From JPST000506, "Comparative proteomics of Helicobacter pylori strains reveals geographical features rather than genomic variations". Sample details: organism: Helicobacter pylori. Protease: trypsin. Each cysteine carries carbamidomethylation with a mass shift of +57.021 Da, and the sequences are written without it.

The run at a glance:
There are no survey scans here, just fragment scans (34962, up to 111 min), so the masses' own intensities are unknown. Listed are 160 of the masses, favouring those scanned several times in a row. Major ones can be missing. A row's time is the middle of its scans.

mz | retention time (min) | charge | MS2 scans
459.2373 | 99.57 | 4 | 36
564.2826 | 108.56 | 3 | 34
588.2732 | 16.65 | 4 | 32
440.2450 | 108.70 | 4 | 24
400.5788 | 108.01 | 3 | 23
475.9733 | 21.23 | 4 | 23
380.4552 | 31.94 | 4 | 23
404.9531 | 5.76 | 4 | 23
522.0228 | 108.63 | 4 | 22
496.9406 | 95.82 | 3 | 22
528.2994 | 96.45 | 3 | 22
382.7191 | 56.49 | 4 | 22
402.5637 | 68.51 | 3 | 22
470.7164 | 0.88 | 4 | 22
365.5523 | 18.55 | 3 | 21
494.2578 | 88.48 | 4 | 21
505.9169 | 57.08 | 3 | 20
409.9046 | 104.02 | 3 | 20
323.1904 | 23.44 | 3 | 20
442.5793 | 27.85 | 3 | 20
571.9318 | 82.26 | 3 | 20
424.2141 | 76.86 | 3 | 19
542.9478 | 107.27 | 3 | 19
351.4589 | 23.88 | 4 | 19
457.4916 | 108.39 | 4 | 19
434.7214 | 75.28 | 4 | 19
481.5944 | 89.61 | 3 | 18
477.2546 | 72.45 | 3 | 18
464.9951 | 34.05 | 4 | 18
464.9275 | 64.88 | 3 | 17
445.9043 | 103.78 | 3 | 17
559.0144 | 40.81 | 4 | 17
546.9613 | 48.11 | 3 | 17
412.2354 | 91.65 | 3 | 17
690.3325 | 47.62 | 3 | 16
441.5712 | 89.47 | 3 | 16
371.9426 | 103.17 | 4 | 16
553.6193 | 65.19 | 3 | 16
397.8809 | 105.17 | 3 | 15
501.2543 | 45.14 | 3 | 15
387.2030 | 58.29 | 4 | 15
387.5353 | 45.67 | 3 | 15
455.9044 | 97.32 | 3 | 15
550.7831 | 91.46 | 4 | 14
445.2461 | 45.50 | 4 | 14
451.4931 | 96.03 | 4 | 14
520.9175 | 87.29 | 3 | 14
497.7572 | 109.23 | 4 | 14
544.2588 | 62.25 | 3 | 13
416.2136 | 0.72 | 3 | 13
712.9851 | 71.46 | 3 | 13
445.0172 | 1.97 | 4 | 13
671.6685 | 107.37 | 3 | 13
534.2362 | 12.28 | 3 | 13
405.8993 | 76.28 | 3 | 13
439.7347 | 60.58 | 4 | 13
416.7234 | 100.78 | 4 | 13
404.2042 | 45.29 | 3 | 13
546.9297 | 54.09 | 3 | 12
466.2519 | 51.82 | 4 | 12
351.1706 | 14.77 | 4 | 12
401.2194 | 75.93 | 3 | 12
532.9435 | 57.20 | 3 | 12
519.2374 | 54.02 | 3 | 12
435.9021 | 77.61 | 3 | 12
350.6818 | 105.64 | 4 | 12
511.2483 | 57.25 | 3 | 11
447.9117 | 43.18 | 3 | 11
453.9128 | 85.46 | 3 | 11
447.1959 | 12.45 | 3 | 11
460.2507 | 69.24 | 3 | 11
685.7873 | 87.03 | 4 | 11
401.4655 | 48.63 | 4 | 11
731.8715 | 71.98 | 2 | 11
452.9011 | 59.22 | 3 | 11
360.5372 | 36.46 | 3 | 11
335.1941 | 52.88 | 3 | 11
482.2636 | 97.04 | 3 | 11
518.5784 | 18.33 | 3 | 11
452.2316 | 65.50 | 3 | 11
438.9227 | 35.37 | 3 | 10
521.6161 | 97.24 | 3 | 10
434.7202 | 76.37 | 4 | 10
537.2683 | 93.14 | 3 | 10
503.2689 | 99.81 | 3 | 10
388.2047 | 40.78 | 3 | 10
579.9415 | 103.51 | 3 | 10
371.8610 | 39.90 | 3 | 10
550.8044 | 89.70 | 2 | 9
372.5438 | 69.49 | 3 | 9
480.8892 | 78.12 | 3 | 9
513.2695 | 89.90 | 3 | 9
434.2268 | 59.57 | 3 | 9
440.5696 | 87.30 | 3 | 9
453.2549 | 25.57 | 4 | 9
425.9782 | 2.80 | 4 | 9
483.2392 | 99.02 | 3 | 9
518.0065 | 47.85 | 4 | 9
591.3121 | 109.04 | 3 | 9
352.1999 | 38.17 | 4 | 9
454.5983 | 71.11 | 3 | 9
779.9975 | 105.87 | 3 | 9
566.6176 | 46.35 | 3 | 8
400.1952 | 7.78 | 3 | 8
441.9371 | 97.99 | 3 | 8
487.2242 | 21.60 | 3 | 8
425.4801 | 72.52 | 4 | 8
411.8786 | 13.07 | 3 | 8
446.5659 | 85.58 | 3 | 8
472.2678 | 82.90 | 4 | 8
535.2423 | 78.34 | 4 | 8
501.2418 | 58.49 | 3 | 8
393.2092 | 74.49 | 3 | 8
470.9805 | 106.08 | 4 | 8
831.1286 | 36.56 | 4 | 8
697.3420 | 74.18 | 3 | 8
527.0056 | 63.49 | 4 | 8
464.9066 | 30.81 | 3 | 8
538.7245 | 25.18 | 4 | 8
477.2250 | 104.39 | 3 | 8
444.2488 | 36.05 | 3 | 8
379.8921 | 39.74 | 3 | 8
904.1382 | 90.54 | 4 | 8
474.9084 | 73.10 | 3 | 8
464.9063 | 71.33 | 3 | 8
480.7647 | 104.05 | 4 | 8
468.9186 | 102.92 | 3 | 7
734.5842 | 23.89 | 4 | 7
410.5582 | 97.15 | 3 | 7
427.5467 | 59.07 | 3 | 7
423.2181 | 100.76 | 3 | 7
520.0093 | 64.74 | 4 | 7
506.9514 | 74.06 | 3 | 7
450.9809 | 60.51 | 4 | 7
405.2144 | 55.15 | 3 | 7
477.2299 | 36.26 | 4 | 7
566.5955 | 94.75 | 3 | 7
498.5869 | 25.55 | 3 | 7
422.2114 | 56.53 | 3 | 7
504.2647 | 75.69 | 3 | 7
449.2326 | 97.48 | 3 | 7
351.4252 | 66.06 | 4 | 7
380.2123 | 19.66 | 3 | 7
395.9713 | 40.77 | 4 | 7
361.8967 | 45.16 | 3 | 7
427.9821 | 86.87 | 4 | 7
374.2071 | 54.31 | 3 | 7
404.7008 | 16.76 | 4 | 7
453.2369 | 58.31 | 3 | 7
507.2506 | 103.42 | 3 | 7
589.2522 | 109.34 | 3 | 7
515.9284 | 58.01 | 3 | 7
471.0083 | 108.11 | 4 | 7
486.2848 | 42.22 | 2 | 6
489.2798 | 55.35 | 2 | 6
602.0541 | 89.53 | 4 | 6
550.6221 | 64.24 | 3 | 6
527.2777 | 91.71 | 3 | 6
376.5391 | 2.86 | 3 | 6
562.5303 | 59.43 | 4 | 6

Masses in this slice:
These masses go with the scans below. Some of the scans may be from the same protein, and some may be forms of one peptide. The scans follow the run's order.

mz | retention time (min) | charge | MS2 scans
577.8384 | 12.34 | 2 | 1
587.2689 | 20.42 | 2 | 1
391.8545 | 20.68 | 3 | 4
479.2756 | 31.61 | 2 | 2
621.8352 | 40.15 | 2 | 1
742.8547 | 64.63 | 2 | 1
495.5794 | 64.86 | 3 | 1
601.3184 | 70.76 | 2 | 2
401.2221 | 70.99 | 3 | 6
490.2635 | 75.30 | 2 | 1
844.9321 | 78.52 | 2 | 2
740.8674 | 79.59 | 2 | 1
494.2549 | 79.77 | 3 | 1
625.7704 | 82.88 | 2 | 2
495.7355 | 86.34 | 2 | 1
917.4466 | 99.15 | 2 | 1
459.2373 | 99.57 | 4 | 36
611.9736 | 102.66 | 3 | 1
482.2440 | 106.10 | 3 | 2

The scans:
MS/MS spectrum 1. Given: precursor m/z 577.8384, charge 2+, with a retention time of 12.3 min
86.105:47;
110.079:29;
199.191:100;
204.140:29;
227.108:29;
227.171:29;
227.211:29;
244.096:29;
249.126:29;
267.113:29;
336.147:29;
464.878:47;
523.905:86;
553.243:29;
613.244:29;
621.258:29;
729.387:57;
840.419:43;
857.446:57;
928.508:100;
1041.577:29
Peak labels: y8+ = 928.508, y7+ = 857.446, y6+ = 729.387, y7-NH3+ = 840.419, y9+ = 1041.577
Leading candidate: IIAQNQQIAR, 90%
Source protein: Bifunctional protein HldE (hldE, O25529)

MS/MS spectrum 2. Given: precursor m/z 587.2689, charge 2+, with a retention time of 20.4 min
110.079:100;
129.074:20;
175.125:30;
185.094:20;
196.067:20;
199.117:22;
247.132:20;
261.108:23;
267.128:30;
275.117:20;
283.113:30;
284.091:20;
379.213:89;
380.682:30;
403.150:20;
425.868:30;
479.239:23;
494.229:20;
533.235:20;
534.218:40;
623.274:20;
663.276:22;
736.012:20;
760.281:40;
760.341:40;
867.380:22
Peak labels: y3+ = 379.213, y6+ = 760.341, b5-H2O++ = 267.128, b6-NH3+ = 663.276, y5+ = 623.274, b3-NH3+ = 284.091, y4+ = 494.229
Leading candidate: QGDLHEDGFR, 90%
Source protein: Alginate lyase (B0X41_04290, A0AB36KFL6)

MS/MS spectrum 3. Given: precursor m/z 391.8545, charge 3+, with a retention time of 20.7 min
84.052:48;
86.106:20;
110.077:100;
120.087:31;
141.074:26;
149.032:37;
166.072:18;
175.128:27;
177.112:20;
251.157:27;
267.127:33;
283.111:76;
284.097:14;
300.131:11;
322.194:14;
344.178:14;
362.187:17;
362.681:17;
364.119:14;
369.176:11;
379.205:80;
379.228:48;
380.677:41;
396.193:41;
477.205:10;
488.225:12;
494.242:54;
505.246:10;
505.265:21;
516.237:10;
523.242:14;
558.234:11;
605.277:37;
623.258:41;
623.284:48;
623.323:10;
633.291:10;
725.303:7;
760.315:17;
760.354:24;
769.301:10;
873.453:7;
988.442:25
Same neutral mass as scan 2, at another charge and at about the same time. Shared peaks include that scan's y3+, y5+ and y6+.
Peak labels: y3+ = 379.205, b3-H2O+ = 283.111, y4+ = 494.242, y5+ = 623.284, y6++ = 380.677, b4-H2O+ = 396.193, y5-H2O+ = 605.277, b5-H2O++ = 267.127, y8+ = 988.442, y6+ = 760.354, y3-NH3+ = 362.187, y2+ = 322.194, y9++ = 523.242, y4-NH3+ = 477.205
Leading candidate: QGDLHEDGFR, 99%
Source protein: Alginate lyase (B0X41_04290, A0AB36KFL6)

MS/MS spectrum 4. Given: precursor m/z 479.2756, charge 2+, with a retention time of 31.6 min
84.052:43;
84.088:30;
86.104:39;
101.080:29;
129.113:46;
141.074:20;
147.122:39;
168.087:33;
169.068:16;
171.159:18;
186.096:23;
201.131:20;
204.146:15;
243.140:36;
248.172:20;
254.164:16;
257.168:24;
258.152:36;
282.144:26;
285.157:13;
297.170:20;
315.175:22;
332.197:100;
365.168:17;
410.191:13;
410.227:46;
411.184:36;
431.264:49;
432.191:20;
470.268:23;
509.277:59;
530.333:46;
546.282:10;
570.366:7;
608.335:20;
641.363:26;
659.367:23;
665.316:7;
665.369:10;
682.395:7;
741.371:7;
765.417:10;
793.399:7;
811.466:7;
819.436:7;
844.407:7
Peak labels: y3+ = 332.197, b5-H2O+ = 509.277, y4+ = 431.264, y5+ = 530.333, b4-NH3+ = 411.184, b3-NH3+ = 282.144, y6-H2O+ = 641.363, prec-H2O++ = 470.268, y6+ = 659.367, b6-H2O+ = 608.335, internal-VGQ = 285.157, b7-H2O+ = 665.369, y8-H2O+ = 811.466
Leading candidate: QGLEVVGQK, 98%
Source protein: Peptidase (AA977_02435, A0A1A9HDN1)

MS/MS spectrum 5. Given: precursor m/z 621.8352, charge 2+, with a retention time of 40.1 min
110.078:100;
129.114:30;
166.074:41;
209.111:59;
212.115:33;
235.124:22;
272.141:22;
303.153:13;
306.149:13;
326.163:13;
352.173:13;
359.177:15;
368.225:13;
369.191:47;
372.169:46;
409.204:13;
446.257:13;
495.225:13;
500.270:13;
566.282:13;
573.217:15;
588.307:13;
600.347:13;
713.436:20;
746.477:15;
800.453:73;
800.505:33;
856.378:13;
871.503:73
Peak labels: y7+ = 800.453, y8+ = 871.503, y3-NH3+ = 369.191, b3+ = 372.169, R immonium = 129.114, y6+ = 713.436, y5+ = 600.347
Leading candidate: YAHASLITPNR, 90%
Source protein: a variant or close relative of Bifunctional protein HldE (hldE, O25529)

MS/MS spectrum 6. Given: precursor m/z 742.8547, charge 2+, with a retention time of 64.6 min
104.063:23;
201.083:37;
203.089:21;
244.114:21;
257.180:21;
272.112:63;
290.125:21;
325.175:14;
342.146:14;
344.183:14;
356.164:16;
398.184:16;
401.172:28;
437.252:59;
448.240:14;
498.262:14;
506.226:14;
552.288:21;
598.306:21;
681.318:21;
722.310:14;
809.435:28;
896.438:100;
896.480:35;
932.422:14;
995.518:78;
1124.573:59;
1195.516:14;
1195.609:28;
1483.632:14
Peak labels: y7+ = 896.438, y8+ = 995.518, y3+ = 437.252, y9+ = 1124.573, y10+ = 1195.609, y4+ = 552.288, y10++ = 598.306, y5+ = 681.318, y8++ = 498.262
Leading candidate: ASMAEVSKEDYVR, 99%
Source protein: Dipeptide ABC transporter permease DppB (dppB, A0A1Q2TS62)

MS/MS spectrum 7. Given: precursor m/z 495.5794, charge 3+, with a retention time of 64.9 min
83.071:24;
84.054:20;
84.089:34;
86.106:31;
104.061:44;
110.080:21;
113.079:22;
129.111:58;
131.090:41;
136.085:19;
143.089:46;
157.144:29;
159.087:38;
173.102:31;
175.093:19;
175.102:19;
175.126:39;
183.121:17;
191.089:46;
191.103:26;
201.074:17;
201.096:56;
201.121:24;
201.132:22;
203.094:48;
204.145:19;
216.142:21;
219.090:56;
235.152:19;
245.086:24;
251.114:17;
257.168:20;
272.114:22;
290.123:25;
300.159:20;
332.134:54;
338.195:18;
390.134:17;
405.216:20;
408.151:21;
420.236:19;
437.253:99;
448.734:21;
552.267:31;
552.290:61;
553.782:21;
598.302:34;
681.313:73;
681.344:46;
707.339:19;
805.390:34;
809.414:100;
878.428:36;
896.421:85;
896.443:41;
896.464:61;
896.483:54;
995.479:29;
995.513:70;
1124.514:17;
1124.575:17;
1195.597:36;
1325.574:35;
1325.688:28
Same neutral mass as scan 6, in a different charge state and at about the same time. Shared peaks include scan 6's y3+, y5+, y7+, y8+, y9+, y10+ and y10++.
Peak labels: y6+ = 809.414, y3+ = 437.253, y5+ = 681.313, y8+ = 995.513, y7+ = 896.443, y10+ = 1195.597, y7-H2O+ = 878.428, y10++ = 598.302, y4+ = 552.267, y7++ = 448.734, y9-H2O++ = 553.782, y6++ = 405.216, y12++ = 707.339, y9+ = 1124.575
Leading candidate: ASMAEVSKEDYVR, 99%
Source protein: Dipeptide ABC transporter permease DppB (dppB, A0A1Q2TS62)

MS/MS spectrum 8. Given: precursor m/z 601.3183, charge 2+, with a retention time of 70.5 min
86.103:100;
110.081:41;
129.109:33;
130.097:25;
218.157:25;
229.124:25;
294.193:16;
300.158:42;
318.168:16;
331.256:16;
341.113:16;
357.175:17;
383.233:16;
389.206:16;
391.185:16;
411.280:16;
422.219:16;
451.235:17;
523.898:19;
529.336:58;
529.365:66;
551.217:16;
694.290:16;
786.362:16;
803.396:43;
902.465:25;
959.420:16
Peak labels: y5+ = 529.336, y7+ = 803.396, b3+ = 300.158, y8+ = 902.465
Leading candidate: GELVNCPTIAK, 90%
Source protein: Bifunctional protein HldE (hldE, O25529)

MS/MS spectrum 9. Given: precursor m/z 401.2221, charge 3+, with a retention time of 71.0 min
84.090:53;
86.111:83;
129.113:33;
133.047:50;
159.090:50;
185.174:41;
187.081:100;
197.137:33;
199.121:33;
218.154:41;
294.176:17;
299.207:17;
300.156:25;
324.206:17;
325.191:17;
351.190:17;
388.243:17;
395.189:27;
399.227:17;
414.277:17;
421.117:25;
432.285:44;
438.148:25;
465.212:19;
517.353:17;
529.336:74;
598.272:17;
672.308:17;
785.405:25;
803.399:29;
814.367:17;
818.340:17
The same neutral mass as scan 8, in a different charge state and at about the same time. The peaks in common include scan 8's b3+, y5+ and y7+.
Peak labels: y5+ = 529.336, y4+ = 432.285, y7+ = 803.399, b3+ = 300.156, y7-H2O+ = 785.405, b4+ = 399.227, y4-H2O+ = 414.277
Leading candidate: GELVNCPTIAK, 90%
Source protein: Bifunctional protein HldE (hldE, O25529)

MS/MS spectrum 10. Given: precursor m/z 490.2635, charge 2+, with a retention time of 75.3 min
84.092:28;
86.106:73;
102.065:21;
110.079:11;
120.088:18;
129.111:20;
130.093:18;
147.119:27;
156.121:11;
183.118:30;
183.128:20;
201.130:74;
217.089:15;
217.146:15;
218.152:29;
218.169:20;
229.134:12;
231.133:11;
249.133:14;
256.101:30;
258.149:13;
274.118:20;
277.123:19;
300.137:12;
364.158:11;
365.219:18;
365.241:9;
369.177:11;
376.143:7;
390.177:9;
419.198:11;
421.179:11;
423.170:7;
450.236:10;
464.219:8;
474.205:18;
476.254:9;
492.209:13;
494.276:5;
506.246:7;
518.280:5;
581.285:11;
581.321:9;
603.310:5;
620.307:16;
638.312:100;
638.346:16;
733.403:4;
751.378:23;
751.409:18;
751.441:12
Peak labels: y6+ = 638.312, y2+ = 218.152, y3+ = 365.219, y7+ = 751.409, y6-H2O+ = 620.307, y5+ = 581.285, y4-H2O+ = 476.254
Leading candidate: EVIGSEFAK, 98%
Source protein: Bifunctional protein HldE (hldE, O25529)

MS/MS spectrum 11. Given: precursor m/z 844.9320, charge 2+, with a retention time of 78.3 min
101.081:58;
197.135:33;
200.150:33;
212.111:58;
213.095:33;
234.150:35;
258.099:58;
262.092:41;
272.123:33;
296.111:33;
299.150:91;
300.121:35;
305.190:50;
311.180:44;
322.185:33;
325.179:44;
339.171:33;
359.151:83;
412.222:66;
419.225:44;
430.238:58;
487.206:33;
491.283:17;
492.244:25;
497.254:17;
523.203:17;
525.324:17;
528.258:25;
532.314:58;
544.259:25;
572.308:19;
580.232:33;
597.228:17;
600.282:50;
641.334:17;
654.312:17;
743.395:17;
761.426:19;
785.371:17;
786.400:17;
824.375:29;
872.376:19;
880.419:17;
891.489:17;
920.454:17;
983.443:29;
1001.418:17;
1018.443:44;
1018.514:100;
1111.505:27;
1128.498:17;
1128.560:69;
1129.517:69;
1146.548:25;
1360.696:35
Peak labels: y9+ = 1018.514, y10-H2O+ = 1128.560, y10-NH3+ = 1129.517, b4-H2O+ = 412.222, b4+ = 430.238, y5+ = 532.314, y3+ = 305.190, internal-PCTQL = 600.282, b3-H2O+ = 311.180, y4+ = 419.225, y12+ = 1360.696, y2+ = 234.150, y10+ = 1146.548, y7+ = 761.426, y7-H2O+ = 743.395
Leading candidate: LSQTIQPCTQLNASK, 90%
Source protein: Alginate lyase (B0X41_04290, A0AB36KFL6)

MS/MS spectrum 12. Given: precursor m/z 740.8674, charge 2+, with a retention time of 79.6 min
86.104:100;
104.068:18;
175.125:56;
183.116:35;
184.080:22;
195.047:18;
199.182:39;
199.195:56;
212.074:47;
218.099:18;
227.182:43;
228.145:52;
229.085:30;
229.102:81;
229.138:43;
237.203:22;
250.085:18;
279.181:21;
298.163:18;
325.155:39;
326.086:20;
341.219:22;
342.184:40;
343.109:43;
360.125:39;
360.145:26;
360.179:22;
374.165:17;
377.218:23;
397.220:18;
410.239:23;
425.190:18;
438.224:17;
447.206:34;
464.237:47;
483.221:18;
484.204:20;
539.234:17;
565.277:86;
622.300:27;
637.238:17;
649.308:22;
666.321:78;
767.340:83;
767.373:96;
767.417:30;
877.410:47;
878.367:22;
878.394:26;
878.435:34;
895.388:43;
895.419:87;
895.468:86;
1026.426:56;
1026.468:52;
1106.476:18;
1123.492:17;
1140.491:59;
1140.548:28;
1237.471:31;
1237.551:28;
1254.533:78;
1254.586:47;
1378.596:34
Peak labels: y7+ = 767.373, y8+ = 895.419, y5+ = 565.277, y11+ = 1254.533, y6+ = 666.321, y2-H2O+ = 228.145, y9+ = 1026.468, y4+ = 464.237, y8-H2O+ = 877.410, a2+ = 199.182, y6-NH3++ = 325.155, y4-NH3+ = 447.206, y11-NH3+ = 1237.551, y8-NH3+ = 878.394, b3+ = 341.219, y6-NH3+ = 649.308, y10-NH3+ = 1123.492
Leading candidate: ILNNMQTTTSMAR, 99%
Source protein: a variant or close relative of D-lactate dehydrogenase (cytochrome) (EGV97_01930, A0A4Y4XJH9)

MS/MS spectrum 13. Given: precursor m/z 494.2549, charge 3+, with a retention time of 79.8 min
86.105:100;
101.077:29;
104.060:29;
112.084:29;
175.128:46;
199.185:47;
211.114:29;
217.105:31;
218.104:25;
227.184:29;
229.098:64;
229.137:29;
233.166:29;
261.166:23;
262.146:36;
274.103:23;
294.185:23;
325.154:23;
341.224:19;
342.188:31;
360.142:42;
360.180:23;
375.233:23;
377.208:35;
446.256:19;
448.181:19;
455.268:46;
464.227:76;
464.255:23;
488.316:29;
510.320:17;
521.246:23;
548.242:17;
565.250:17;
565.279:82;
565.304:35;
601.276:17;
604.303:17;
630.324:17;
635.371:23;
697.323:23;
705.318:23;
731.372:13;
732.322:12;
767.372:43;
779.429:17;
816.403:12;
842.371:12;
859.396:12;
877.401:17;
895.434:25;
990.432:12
The same neutral mass as scan 12, in a different charge state and at about the same time. Shared peaks include scan 12's b3+, y4+, y5+, y7+ and y8+.
Peak labels: y5+ = 565.279, y4+ = 464.227, b4+ = 455.268, y7+ = 767.372, y8+ = 895.434, y6-NH3++ = 325.154, b6-NH3+ = 697.323, b3+ = 341.224, y5-NH3+ = 548.242
Leading candidate: ILNNMQTTTSMAR, 99%
Source protein: a variant or close relative of D-lactate dehydrogenase (cytochrome) (EGV97_01930, A0A4Y4XJH9)

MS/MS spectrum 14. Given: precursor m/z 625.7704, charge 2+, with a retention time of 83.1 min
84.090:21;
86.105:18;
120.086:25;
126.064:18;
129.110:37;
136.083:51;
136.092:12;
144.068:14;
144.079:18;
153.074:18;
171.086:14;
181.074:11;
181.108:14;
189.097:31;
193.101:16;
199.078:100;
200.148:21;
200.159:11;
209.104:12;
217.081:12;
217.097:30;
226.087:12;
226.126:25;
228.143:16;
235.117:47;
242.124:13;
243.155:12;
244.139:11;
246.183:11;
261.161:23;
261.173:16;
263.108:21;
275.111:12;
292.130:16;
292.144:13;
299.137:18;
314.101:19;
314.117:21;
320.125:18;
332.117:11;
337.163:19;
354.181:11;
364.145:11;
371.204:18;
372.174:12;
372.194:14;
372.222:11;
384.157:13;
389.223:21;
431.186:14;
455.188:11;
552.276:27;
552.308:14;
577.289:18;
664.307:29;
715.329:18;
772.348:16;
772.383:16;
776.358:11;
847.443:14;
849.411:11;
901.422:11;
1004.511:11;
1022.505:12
Peak labels: y4+ = 552.276, y2+ = 261.161, b3-H2O+ = 314.101, y3-H2O+ = 371.204, y5+ = 715.329, y6+ = 772.348, y3-NH3+ = 372.194, b2+ = 217.081
Leading candidate: DTDFGYYQNK, 90%
Source protein: Peptidase (AA977_02435, A0A1A9HDN1)

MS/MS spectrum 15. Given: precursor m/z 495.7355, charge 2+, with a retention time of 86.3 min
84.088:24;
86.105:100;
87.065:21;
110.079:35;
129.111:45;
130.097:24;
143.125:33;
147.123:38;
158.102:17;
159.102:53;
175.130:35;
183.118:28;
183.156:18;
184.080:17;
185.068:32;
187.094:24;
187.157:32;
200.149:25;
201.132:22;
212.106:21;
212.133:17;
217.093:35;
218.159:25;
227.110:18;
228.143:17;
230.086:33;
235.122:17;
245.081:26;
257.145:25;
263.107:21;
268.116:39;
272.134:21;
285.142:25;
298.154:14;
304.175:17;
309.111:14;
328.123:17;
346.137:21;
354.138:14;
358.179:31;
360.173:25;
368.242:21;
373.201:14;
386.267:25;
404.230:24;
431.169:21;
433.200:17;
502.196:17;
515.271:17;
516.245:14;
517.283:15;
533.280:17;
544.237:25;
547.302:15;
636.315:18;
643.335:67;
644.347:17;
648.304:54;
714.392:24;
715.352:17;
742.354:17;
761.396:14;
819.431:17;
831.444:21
Peak labels: y5+ = 648.304, y3+ = 404.230, y4-H2O+ = 515.271, y4+ = 533.280, y4-NH3+ = 516.245, y6+ = 761.396
Leading candidate: NDIDEWAK, 90%
Source protein: Carbon-nitrogen hydrolase family protein (HG562_07355, A0AAE7TRI7)

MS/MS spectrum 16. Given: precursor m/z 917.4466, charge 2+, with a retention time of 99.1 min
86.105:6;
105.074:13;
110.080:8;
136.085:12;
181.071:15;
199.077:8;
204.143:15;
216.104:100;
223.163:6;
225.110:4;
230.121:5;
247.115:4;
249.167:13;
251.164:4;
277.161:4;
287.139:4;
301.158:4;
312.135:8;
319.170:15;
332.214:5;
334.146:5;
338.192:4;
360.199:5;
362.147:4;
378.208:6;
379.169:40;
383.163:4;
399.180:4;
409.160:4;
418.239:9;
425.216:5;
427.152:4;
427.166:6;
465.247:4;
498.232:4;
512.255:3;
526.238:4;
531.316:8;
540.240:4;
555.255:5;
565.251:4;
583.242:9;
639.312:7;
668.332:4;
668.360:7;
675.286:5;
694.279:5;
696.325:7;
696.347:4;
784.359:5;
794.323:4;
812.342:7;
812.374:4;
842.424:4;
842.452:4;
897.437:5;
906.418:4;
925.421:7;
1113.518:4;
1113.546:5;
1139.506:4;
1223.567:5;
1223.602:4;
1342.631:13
Peak labels: y5+ = 531.316, y6+ = 668.360, y11+ = 1113.546, y12-H2O+ = 1223.602, y8+ = 842.424
Leading candidate: SQYLTQGVDSSHIVDGK, 60% / SQYITQGVDSSHIVDGK, 30%
Source protein: a variant or close relative of Tumor necrosis factor alpha-inducing protein (B0X41_04815, A0A1V3BF18)

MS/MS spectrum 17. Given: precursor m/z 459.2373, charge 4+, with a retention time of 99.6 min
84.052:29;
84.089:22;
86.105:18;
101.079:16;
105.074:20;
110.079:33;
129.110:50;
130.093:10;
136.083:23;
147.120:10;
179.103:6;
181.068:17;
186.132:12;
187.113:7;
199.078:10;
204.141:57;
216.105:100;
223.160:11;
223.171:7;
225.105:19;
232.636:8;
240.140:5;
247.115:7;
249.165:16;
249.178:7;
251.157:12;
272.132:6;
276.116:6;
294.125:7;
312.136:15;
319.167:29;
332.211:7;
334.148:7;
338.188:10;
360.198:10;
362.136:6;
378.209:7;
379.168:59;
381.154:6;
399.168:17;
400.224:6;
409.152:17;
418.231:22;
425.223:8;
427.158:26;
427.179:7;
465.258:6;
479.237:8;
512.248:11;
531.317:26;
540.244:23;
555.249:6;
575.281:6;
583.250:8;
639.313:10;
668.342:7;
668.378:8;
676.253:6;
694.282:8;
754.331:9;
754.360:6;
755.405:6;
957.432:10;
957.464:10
Peak labels: b3+ = 379.168, y3+ = 319.167, y5+ = 531.317, y4+ = 418.231, y9+ = 957.464, y9++ = 479.237, y6+ = 668.378, y7++ = 378.209, b5-H2O+ = 575.281, b3-NH3+ = 362.136, y4-H2O+ = 400.224, y7+ = 755.405
Leading candidate: SQYLTQGVDSSHIVDGK, 60% / SQYITQGVDSSHIVDGK, 30%
Source protein: a variant or close relative of Tumor necrosis factor alpha-inducing protein (B0X41_04815, A0A1V3BF18)

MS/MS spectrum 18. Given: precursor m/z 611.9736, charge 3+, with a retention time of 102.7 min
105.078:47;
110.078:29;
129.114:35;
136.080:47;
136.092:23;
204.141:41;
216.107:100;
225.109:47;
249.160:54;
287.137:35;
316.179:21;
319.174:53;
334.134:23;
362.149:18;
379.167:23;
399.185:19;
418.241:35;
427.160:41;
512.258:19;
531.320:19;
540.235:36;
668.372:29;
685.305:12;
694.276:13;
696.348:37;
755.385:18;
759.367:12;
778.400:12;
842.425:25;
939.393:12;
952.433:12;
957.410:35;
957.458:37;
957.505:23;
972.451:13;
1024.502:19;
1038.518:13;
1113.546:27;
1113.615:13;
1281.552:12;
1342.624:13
Peak labels: y9+ = 957.458, y6+ = 668.372, y11+ = 1113.546, y8+ = 842.425, b3+ = 379.167, y5+ = 531.320, y10-H2O+ = 1038.518
Leading candidate: SQYLTQGVDSSHIVDGK, 60% / SQYITQGVDSSHIVDGK, 30%
Source protein: a variant or close relative of Tumor necrosis factor alpha-inducing protein (B0X41_04815, A0A1V3BF18)

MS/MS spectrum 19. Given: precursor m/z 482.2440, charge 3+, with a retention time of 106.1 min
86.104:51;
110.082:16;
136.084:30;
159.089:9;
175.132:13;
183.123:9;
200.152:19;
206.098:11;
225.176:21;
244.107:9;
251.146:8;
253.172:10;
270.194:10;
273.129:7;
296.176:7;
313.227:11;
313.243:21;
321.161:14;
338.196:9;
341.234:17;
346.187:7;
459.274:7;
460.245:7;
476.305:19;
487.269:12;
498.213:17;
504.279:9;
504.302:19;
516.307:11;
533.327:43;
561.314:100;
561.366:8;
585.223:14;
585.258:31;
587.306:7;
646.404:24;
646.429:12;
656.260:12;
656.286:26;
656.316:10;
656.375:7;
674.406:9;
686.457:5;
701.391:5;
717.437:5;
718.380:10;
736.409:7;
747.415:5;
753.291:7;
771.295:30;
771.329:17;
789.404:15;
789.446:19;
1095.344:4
Peak labels: b5+ = 561.314, a5+ = 533.327, y4+ = 585.258, y6+ = 771.295, y5+ = 656.286, a6+ = 646.404, b4+ = 504.302, b7+ = 789.446, a4+ = 476.305, y3+ = 498.213, b3+ = 341.234, y2-NH3+ = 321.161, b4-NH3+ = 487.269, b2-NH3+ = 253.172, b2+ = 270.194, b6+ = 674.406, b6-H2O+ = 656.375, y6-H2O+ = 753.291
Leading candidate: RLAYGIDASCYR, 99%
Source protein: D-lactate dehydrogenase (cytochrome) (EGV97_01930, A0A4Y4XJH9)

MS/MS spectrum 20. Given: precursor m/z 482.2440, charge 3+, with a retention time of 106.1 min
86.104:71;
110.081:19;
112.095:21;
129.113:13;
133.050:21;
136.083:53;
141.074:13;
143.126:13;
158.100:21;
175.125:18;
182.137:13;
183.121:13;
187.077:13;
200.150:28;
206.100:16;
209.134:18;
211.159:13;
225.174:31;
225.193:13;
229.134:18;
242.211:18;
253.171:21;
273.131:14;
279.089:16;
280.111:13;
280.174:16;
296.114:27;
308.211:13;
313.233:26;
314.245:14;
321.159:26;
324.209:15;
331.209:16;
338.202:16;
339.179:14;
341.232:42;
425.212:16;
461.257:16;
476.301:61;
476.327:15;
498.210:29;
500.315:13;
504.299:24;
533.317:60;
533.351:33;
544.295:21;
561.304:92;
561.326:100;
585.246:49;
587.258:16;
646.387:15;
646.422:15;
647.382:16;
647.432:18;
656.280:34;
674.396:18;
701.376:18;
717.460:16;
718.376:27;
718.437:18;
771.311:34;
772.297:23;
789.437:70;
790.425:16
Same precursor as scan 19 and at about the same time. The peaks in common include scan 19's b4+, b5+, b6+, b7+, y3+, y4+, y5+ and y6+.
Peak labels: b5+ = 561.304, b7+ = 789.437, a4+ = 476.301, a5+ = 533.317, y4+ = 585.246, b3+ = 341.232, y5+ = 656.280, y6+ = 771.311, y3+ = 498.210, y2-NH3+ = 321.159, a3+ = 313.233, b4+ = 504.299, b5-NH3+ = 544.295, b6+ = 674.396, b3-NH3+ = 324.209, a1+ = 129.113
Leading candidate: RLAYGIDASCYR, 99%
Source protein: D-lactate dehydrogenase (cytochrome) (EGV97_01930, A0A4Y4XJH9)

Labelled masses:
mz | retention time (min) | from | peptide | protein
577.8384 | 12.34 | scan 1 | IIAQNQQIAR | hldE
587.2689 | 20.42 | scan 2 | QGDLHEDGFR | Alginate lyase (A0AB36KFL6)
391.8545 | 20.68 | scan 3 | QGDLHEDGFR | Alginate lyase (A0AB36KFL6)
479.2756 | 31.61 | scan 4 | QGLEVVGQK | Peptidase (A0A1A9HDN1)
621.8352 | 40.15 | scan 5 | YAHASLITPNR | a variant or close relative of hldE
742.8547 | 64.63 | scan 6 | ASMAEVSKEDYVR | dppB
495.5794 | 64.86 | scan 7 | ASMAEVSKEDYVR | dppB
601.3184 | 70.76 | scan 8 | GELVNCPTIAK | hldE
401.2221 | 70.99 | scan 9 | GELVNCPTIAK | hldE
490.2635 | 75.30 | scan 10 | EVIGSEFAK | hldE
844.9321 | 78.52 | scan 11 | LSQTIQPCTQLNASK | Alginate lyase (A0AB36KFL6)
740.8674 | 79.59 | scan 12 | ILNNMQTTTSMAR | a variant or close relative of D-lactate dehydrogenase (cytochrome) (A0A4Y4XJH9)
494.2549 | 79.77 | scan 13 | ILNNMQTTTSMAR | a variant or close relative of D-lactate dehydrogenase (cytochrome) (A0A4Y4XJH9)
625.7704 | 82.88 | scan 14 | DTDFGYYQNK | Peptidase (A0A1A9HDN1)
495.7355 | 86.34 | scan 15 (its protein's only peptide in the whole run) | NDIDEWAK | Carbon-nitrogen hydrolase family protein (A0AAE7TRI7) (rests on one peptide)
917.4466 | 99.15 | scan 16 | SQYLTQGVDSSHIVDGK (I or L uncertain) | a variant or close relative of Tumor necrosis factor alpha-inducing protein (A0A1V3BF18)
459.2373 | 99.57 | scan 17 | SQYLTQGVDSSHIVDGK (I or L uncertain) | a variant or close relative of Tumor necrosis factor alpha-inducing protein (A0A1V3BF18)
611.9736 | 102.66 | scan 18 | SQYLTQGVDSSHIVDGK (I or L uncertain) | a variant or close relative of Tumor necrosis factor alpha-inducing protein (A0A1V3BF18)
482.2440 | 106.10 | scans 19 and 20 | RLAYGIDASCYR | D-lactate dehydrogenase (cytochrome) (A0A4Y4XJH9)

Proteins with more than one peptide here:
- Scans 1, 5, 8, 9 and 10: 4 peptides of Bifunctional protein HldE (hldE, O25529) or of its close relatives.
- Scans 2, 3 and 11: 2 peptides of Alginate lyase (B0X41_04290, A0AB36KFL6). These scans cover residues 45-59 and 316-325 of its 331 residues.
- Scans 4 and 14: 2 peptides of Peptidase (AA977_02435, A0A1A9HDN1). These scans cover residues 34-42 and 61-70 of its 333 residues.
- Scans 12, 13, 19 and 20: 2 peptides of D-lactate dehydrogenase (cytochrome) (EGV97_01930, A0A4Y4XJH9) or of its close relatives.